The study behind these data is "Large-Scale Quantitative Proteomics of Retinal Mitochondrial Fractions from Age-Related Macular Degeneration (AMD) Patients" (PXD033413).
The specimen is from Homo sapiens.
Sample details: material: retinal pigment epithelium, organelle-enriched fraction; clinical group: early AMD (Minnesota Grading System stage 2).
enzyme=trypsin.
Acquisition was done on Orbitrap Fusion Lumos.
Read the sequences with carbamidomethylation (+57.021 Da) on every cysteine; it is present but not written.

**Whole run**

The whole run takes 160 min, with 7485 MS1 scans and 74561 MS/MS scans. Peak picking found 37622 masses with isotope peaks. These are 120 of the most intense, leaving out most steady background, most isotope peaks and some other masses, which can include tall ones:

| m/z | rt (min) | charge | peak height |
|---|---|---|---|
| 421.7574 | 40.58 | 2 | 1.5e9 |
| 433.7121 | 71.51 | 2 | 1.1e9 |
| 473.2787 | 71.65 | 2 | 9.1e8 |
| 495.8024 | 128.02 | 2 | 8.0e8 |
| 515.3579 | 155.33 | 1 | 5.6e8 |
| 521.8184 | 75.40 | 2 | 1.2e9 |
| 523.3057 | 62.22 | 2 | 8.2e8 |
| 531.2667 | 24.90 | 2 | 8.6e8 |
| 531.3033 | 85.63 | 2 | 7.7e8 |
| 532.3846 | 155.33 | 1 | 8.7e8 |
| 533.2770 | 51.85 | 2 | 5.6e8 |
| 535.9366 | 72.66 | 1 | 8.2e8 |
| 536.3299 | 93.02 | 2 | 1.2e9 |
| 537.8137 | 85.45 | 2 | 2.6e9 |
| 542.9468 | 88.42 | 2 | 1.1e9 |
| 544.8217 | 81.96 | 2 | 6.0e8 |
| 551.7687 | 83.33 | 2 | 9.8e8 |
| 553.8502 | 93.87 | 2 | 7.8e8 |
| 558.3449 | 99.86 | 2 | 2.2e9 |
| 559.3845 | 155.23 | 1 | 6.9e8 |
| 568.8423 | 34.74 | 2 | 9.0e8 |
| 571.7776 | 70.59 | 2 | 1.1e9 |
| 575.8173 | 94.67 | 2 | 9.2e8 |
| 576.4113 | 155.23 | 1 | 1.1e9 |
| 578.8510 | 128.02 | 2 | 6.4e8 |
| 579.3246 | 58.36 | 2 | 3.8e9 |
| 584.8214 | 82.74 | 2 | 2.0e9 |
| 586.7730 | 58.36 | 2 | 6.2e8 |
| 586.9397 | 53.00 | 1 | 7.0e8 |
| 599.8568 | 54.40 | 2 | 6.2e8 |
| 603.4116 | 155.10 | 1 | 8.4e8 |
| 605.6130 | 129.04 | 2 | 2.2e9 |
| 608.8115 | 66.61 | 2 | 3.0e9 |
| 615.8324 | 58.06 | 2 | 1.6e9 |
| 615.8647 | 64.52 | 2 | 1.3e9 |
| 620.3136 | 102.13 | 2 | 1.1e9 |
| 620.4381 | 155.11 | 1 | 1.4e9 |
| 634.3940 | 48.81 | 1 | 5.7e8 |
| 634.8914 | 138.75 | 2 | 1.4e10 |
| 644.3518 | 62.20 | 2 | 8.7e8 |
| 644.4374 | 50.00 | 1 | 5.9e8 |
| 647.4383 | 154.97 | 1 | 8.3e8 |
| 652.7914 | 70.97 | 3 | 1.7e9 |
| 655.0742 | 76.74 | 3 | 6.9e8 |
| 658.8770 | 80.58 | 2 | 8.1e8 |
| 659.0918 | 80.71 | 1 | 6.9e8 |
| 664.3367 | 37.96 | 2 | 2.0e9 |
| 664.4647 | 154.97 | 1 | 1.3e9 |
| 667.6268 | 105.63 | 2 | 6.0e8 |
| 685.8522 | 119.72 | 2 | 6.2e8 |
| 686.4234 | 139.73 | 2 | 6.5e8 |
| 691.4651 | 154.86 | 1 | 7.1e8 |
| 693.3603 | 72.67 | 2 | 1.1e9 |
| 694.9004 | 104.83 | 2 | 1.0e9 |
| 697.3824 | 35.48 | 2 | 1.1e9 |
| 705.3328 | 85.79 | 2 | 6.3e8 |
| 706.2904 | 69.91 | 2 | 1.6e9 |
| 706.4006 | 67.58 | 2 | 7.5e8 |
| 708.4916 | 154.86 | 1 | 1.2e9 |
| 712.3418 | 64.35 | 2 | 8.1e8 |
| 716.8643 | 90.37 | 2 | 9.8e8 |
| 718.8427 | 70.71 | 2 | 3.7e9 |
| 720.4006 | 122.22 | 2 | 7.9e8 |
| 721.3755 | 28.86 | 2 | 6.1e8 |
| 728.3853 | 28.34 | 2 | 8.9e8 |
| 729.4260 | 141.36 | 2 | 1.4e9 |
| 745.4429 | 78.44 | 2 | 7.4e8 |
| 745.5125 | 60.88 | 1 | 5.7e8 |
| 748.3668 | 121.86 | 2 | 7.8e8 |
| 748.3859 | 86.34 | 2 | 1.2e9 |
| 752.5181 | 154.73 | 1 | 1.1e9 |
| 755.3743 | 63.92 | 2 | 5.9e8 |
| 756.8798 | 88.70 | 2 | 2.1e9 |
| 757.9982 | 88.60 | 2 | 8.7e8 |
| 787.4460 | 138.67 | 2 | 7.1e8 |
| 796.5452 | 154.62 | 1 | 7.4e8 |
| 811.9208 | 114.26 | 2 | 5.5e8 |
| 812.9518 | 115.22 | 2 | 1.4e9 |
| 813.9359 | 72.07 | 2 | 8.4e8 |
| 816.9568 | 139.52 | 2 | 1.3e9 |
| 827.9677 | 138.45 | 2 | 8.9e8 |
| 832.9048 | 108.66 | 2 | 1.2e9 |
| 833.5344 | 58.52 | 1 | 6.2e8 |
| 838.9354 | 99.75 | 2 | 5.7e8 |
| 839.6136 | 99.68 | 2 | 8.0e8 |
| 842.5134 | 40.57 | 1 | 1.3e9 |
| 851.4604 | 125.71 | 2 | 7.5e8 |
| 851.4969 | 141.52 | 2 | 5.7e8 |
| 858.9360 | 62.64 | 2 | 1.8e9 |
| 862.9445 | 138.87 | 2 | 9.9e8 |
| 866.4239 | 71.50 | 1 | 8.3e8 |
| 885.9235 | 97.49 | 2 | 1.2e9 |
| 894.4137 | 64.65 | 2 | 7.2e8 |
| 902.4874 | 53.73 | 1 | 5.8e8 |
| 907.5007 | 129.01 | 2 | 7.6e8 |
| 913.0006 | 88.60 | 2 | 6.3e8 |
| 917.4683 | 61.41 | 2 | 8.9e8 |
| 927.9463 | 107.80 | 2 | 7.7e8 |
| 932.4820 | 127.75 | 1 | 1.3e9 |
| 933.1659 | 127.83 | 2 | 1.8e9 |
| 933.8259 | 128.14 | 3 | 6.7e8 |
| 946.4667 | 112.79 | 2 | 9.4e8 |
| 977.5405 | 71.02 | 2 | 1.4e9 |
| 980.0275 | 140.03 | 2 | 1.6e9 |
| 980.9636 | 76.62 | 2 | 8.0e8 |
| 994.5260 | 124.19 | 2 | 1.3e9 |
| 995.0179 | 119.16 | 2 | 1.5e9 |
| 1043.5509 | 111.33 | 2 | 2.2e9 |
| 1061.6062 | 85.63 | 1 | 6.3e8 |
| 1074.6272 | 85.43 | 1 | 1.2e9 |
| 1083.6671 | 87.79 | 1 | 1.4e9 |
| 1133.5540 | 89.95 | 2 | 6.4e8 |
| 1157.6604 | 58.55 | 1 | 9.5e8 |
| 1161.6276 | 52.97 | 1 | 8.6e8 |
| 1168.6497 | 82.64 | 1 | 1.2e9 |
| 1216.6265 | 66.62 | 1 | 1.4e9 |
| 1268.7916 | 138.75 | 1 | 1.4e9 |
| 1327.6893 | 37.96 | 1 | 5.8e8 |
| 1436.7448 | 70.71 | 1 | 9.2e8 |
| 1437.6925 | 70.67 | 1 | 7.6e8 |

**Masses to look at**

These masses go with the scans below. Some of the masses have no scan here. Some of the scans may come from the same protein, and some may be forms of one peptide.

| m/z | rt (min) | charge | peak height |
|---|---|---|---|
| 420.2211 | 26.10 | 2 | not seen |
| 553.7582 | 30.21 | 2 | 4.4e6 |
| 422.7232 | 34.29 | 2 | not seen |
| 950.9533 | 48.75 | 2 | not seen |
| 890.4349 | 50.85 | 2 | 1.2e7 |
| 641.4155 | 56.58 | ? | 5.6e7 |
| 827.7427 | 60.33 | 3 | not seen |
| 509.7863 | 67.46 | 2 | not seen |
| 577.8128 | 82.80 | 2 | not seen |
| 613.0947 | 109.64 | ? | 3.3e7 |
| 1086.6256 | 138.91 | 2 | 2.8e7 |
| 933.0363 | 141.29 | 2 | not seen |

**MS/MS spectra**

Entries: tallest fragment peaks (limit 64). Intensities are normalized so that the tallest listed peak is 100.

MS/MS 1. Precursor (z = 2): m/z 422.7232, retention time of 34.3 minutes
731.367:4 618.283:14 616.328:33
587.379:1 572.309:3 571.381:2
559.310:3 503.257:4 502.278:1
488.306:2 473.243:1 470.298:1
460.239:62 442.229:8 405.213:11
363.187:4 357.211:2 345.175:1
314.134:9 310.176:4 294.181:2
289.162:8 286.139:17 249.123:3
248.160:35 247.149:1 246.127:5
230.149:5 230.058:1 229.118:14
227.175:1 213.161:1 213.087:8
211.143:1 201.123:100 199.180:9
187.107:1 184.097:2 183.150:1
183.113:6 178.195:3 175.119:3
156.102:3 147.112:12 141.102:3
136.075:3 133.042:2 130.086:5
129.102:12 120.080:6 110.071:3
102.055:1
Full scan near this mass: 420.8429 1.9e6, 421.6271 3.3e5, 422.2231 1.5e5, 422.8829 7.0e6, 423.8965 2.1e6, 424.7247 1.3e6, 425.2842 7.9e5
Likeliest peptide: DLGVPDTK
Match confidence: almost certain, 99%
Could also be: n/a
Peak annotations: 129.102 [y_1-H2O+], 130.086 [y_1-NH3+], 147.112 [y_1+], 201.123 [a_2+], 213.087 [int(PD)], 229.118 [b_2+], 230.149 [y_2-H2O+], 248.160 [y_2+], 286.139 [b_3+], 314.134 [int(PDT)], 345.175 [y_3-H2O+], 363.187 [y_3+], 442.229 [y_4-H2O+], 460.239 [y_4+], 559.310 [y_5+], 616.328 [y_6+]

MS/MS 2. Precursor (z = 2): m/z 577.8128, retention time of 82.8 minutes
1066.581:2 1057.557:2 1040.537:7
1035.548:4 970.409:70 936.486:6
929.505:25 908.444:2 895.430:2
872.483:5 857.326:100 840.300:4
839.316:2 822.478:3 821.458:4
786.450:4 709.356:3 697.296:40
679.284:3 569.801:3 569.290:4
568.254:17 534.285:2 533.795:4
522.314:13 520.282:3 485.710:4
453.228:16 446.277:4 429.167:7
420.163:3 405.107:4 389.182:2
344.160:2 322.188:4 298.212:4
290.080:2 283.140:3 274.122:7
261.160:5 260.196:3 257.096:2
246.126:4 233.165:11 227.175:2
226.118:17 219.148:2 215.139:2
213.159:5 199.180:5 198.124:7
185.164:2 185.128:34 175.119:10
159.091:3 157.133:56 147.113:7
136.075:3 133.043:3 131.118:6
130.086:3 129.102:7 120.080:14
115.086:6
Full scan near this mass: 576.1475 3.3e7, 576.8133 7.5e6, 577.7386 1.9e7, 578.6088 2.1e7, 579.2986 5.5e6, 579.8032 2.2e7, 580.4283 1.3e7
Likeliest peptide: PQGPSLEWLK
Match confidence: almost certain, 99%
Could also be: n/a
Peak annotations: 129.102 [y_1-H2O+], 130.086 [y_1-NH3+], 147.113 [y_1+], 159.091 [imm(W)], 198.124 [a_2+], 226.118 [b_2+], 260.196 [y_2+], 283.140 [b_3+], 446.277 [y_3+], 520.282 [y_9-H2O++], 709.356 [b_7+], 872.483 [y_7+], 895.430 [b_8+], 929.505 [y_8+], 1040.537 [y_9-NH3+], 1057.557 [y_9+]

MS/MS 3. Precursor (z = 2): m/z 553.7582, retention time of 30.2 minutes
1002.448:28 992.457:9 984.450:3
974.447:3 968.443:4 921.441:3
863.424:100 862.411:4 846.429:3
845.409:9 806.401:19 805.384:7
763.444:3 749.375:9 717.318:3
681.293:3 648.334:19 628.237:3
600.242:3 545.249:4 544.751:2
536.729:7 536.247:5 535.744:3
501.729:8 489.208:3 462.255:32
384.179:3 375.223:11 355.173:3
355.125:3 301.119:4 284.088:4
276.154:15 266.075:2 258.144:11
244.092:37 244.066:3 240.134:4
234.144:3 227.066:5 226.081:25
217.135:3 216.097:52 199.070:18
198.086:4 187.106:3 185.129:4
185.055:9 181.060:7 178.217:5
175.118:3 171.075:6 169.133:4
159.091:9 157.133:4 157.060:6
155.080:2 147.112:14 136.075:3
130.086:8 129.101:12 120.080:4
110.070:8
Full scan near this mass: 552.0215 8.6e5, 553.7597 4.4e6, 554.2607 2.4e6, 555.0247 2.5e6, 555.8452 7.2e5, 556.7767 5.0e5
Likeliest peptide: NEGGTWSVEK
Match confidence: almost certain, 99%
Could also be: n/a
Peak annotations: 129.101 [y_1-H2O+], 130.086 [y_1-NH3+], 147.112 [y_1+], 159.091 [imm(W)], 187.106 [int(SV)], 216.097 [a_2+], 226.081 [b_2-H2O+], 227.066 [b_2-NH3+], 244.092 [b_2+], 258.144 [y_2-H2O+], 276.154 [y_2+], 284.088 [b_3-NH3+], 375.223 [y_3+], 462.255 [y_4+], 544.751 [precursor-H2O++], 545.249 [precursor-NH3++], 628.237 [b_6-NH3+], 648.334 [y_5+], 749.375 [y_6+], 806.401 [y_7+], 845.409 [y_8-H2O+], 863.424 [y_8+], 974.447 [y_9-H2O+], 992.457 [y_9+]

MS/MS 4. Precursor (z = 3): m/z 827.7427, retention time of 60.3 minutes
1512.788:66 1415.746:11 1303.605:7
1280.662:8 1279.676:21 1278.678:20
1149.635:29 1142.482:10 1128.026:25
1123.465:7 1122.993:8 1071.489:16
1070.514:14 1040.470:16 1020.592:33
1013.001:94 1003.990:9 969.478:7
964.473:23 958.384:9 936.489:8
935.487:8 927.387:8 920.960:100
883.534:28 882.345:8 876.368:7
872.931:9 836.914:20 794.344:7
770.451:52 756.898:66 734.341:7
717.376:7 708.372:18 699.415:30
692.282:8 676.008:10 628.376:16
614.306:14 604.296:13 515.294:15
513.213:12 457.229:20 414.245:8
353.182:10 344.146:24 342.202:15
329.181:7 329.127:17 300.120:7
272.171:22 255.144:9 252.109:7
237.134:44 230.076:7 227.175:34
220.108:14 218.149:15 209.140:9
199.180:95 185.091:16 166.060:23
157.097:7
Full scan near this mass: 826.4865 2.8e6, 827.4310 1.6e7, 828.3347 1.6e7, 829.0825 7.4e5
Likeliest peptide: ILDDPSPACPHEEHLAALTAAPR
Match confidence: almost certain, 99%
Could also be: n/a
Peak annotations: 157.097 [int(PS-CO)], 185.091 [int(PS)], 199.180 [a_2+], 227.175 [b_2+], 255.144 [y_2-NH3+], 272.171 [y_2+], 300.120 [int(DPS)], 329.127 [int(PAC)], 342.202 [b_3+], 344.146 [int(LDD)], 353.182 [int(PSPA)], 414.245 [y_4+], 457.229 [b_4+], 513.213 [int(PSPAC)], 515.294 [y_5+], 628.376 [y_6+], 692.282 [int(PACPHE)], 699.415 [y_7+], 708.372 [y_13++], 756.898 [y_14++], 770.451 [y_8+], 836.914 [y_15++], 883.534 [y_9+], 920.960 [y_17++], 964.473 [y_18++], 1003.990 [y_19-H2O++], 1013.001 [y_19++], 1020.592 [y_10+], 1070.514 [y_20++], 1128.026 [y_21++], 1149.635 [y_11+], 1278.678 [y_12+], 1279.676 [y_12+ isotope], 1415.746 [y_13+], 1512.788 [y_14+]

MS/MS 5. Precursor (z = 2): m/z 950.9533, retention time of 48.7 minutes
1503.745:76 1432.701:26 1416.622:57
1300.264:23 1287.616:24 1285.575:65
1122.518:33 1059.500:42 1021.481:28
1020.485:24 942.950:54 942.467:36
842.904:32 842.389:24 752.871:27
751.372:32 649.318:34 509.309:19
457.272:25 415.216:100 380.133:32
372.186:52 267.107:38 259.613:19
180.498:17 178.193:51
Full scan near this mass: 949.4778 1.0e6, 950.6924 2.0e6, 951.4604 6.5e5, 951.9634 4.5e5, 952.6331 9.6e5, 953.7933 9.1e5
Likeliest peptide: KGADIMYTGTVDCWRK
Match confidence: highly likely, 90%
Could also be: n/a
Peak annotations: 372.186 [b_4+], 649.318 [y_4+], 1020.485 [b_10-H2O+], 1021.481 [y_8+], 1122.518 [y_9+], 1285.575 [y_10+], 1416.622 [y_11+]

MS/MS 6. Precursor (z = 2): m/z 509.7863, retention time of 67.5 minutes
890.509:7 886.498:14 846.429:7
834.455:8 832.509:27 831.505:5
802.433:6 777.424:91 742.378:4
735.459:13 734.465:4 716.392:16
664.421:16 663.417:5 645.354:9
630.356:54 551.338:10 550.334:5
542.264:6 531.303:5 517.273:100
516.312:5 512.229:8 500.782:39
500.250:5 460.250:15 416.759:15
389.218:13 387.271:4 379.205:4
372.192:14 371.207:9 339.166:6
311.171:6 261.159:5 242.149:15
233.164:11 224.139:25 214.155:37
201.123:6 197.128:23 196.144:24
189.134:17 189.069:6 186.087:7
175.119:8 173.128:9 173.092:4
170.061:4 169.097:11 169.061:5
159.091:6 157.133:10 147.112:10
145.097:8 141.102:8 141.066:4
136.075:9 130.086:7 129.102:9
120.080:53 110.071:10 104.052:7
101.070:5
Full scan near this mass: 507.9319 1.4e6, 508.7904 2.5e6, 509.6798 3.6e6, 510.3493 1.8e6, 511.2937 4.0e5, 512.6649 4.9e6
Likeliest peptide: QLFLGGVDR(me)
Match confidence: more likely than not, 70%
Could also be: QLFLGGVD(me)R [less likely, 20%]
These differ only in where the modification sits.
Peak annotations for the leading candidate: 101.070 [a_1+], 120.080 [imm(F)], 189.134 [y_1+], 214.155 [a_2+], 224.139 [b_2-H2O+], 233.164 [int(LF-CO)], 242.149 [b_2+], 261.159 [int(LF)], 371.207 [b_3-H2O+], 372.192 [b_3-NH3+], 389.218 [b_3+], 460.250 [y_4+], 500.250 [y_5-NH3+], 500.782 [precursor-H2O++], 517.273 [y_5+], 630.356 [y_6+], 777.424 [y_7+], 890.509 [y_8+]

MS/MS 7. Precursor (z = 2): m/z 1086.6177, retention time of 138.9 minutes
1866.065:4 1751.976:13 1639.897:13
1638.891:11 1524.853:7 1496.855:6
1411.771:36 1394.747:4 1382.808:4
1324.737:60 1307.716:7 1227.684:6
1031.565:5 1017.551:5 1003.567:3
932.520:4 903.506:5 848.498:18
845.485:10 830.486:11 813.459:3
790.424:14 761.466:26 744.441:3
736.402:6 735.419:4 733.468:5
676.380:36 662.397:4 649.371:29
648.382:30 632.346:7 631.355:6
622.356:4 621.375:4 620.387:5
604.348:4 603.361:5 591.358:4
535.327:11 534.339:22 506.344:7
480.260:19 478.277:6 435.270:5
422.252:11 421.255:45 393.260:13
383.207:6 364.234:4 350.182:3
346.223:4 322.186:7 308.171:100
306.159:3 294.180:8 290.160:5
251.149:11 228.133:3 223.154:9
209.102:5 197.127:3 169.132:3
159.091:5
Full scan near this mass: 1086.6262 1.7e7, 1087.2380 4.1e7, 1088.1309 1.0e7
Likeliest peptide: VAHILNISPPLNLNPVWFK
Match confidence: almost certain, 99%
Could also be: n/a
Peak annotations: 159.091 [imm(W)], 169.132 [int(PV-CO)], 197.127 [int(PV)], 209.102 [int(AH)], 223.154 [int(HI-CO)], 228.133 [int(LN)], 251.149 [int(HI)], 290.160 [b_3-H2O+], 294.180 [y_2+], 308.171 [b_3+], 322.186 [int(AHI)], 364.234 [int(HIL)], 383.207 [int(PVW)], 393.260 [a_4+], 421.255 [b_4+], 435.270 [int(AHIL)], 478.277 [int(HILN)], 480.260 [y_3+], 506.344 [a_5+], 534.339 [b_5+], 620.387 [a_6+], 631.355 [b_6-NH3+], 648.382 [b_6+], 676.380 [y_5+], 733.468 [a_7+], 744.441 [b_7-NH3+], 761.466 [b_7+], 790.424 [y_6+], 830.486 [b_8-H2O+], 848.498 [b_8+], 903.506 [y_7+], 1017.551 [y_8+], 1227.684 [y_10+], 1307.716 [y_11-NH3+], 1324.737 [y_11+], 1382.808 [b_13+], 1394.747 [y_12-NH3+], 1411.771 [y_12+], 1496.855 [b_14+], 1524.853 [y_13+], 1638.891 [y_14+], 1639.897 [y_14+ isotope], 1751.976 [y_15+]

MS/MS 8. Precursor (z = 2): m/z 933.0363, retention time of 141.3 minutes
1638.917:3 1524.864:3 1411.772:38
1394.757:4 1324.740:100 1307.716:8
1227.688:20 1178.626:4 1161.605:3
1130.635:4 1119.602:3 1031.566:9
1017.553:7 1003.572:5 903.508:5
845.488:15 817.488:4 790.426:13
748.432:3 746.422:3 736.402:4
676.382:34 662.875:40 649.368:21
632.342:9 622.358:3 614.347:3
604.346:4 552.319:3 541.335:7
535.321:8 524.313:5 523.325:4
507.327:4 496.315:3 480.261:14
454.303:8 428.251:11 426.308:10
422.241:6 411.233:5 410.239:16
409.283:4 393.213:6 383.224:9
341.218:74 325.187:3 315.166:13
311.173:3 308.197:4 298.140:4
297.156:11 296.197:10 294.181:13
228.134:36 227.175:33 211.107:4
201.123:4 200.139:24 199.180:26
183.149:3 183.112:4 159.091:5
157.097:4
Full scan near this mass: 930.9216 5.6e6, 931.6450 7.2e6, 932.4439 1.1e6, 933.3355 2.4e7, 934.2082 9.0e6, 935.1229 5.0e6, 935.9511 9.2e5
Relative to scan 7, the neutral mass is about 307.16 Da lighter. Recurring here: that scan's y_5+, y_6+, y_7+, y_8+, y_10+, y_11+, y_12+ and y_13+. Moved by the same mass: scan 7's b_5+ to 227.175 (b_2+ here), b_6+ to 341.218 (b_3+ here), b_7+ to 454.303 (b_4+ here), b_8+ to 541.335 (b_5+ here).
Likeliest peptide: ILNISPPLNLNPVWFK
Match confidence: almost certain, 99%
Could also be: n/a
Peak annotations: 159.091 [imm(W)], 183.112 [int(IS-H2O)], 199.180 [a_2+], 200.139 [int(LN-CO)], 201.123 [int(IS)], 227.175 [b_2+], 228.134 [int(LN)], 294.181 [y_2+], 297.156 [int(NIS-H2O)], 308.197 [int(PPL)], 311.173 [int(NPV)], 315.166 [int(NIS)], 325.187 [int(PLN)], 341.218 [b_3+], 422.241 [int(PPLN)], 426.308 [a_4+], 428.251 [int(LNIS)], 454.303 [b_4+], 480.261 [y_3+], 523.325 [b_5-H2O+], 524.313 [b_5-NH3+], 535.321 [int(PPLNL)], 541.335 [b_5+], 614.347 [y_10++], 649.368 [int(PPLNLN)], 662.875 [y_11++], 676.382 [y_5+], 790.426 [y_6+], 903.508 [y_7+], 1017.553 [y_8+], 1130.635 [y_9+], 1227.688 [y_10+], 1307.716 [y_11-NH3+], 1324.740 [y_11+], 1394.757 [y_12-NH3+], 1411.772 [y_12+], 1524.864 [y_13+]

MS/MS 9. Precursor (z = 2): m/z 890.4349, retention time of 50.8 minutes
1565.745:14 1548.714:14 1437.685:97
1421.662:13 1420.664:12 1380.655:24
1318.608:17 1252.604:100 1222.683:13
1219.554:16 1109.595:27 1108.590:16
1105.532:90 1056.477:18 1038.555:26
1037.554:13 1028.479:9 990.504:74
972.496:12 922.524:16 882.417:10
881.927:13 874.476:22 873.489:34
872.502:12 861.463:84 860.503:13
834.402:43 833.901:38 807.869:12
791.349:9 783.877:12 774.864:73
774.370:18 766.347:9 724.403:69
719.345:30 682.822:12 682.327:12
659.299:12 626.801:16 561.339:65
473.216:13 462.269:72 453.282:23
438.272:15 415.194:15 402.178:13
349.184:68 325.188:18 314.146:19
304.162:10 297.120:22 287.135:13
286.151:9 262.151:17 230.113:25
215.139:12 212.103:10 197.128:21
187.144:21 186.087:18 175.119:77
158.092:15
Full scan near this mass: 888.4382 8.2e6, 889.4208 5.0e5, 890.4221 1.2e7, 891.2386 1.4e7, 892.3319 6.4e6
Likeliest peptide: ITQGQFDEHYVLSSR
Match confidence: almost certain, 99%
Could also be: n/a
Peak annotations: 158.092 [y_1-NH3+], 175.119 [y_1+], 186.087 [int(QG)], 187.144 [a_2+], 197.128 [b_2-H2O+], 212.103 [int(TQ-H2O)], 215.139 [b_2+], 230.113 [int(TQ)], 262.151 [y_2+], 287.135 [int(TQG)], 314.146 [int(QGQ)], 325.188 [b_3-H2O+], 349.184 [y_3+], 415.194 [int(TQGQ)], 462.269 [y_4+], 561.339 [y_5+], 626.801 [y_10++], 682.327 [y_11-NH3++], 719.345 [y_12++], 724.403 [y_6+], 774.370 [y_13-H2O++], 774.864 [y_13-NH3++], 833.901 [y_14++], 834.402 [y_14++ isotope], 861.463 [y_7+], 881.927 [precursor-NH3++], 972.496 [y_8-H2O+], 990.504 [y_8+], 1028.479 [a_9+], 1056.477 [b_9+], 1105.532 [y_9+], 1219.554 [b_10+], 1252.604 [y_10+], 1318.608 [b_11+], 1380.655 [y_11+], 1420.664 [y_12-NH3+], 1421.662 [y_12-NH3+ isotope], 1437.685 [y_12+], 1548.714 [y_13-NH3+], 1565.745 [y_13+]

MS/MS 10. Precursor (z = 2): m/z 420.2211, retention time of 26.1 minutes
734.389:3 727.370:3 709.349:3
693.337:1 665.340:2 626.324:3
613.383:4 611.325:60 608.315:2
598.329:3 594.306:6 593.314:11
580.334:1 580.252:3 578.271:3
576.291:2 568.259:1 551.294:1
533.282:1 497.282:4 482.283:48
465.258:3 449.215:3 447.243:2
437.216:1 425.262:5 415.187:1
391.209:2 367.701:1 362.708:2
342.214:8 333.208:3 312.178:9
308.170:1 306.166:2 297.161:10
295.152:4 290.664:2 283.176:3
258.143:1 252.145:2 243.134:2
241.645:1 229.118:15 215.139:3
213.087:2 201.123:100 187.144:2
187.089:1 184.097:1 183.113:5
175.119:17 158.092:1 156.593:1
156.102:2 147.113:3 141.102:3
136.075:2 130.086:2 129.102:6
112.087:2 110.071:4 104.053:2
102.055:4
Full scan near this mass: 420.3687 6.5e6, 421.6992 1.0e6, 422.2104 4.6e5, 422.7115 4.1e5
Likeliest peptide: DLEGLHR
Match confidence: almost certain, 99%
Could also be: n/a
Peak annotations: 102.055 [imm(E)], 110.071 [imm(H)], 112.087 [imm(R-NH3)], 158.092 [y_1-NH3+], 175.119 [y_1+], 201.123 [a_2+], 215.139 [int(LE-CO)], 229.118 [b_2+], 241.645 [y_4++], 243.134 [int(LE)], 295.152 [y_2-NH3+], 297.161 [y_5-H2O++], 306.166 [y_5++], 308.170 [int(GLH)], 312.178 [y_2+], 362.708 [y_6++], 415.187 [b_4+], 425.262 [y_3+], 437.216 [int(EGLH)], 465.258 [y_4-NH3+], 482.283 [y_4+], 593.314 [y_5-H2O+], 611.325 [y_5+]

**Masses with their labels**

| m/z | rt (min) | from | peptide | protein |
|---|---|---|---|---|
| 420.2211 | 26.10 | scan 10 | DLEGLHR | STIM1 |
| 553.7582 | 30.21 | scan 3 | NEGGTWSVEK | SELENBP1 |
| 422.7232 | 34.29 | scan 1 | DLGVPDTK | SLC16A3 |
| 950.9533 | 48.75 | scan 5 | KGADIMYTGTVDCWRK | SLC25A4 (or a close relative) |
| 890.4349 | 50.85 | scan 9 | ITQGQFDEHYVLSSR | CKMT2 |
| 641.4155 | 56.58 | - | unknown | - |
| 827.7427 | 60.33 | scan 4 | ILDDPSPACPHEEHLAALTAAPR | CPT1C |
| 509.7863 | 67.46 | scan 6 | QLFLGGVDR(me) (site uncertain) | SLC25A4 |
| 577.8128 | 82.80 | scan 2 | PQGPSLEWLK | NDUFA3 |
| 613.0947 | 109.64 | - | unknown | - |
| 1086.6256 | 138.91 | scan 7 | VAHILNISPPLNLNPVWFK | HSDL2 |
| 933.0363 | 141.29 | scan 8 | ILNISPPLNLNPVWFK | HSDL2 |

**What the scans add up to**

- Scans 5 and 6: 2 peptides of ADP/ATP translocase 1 (SLC25A4, P12235). These scans cover residues 97-105 and 245-260 of its 298 residues. 1 of the peptides could also come from a close relative.
- Scans 7 and 8: 2 peptides of Hydroxysteroid dehydrogenase-like protein 2 (HSDL2, Q6YN16). These scans cover residues 145-163 of its 418 residues.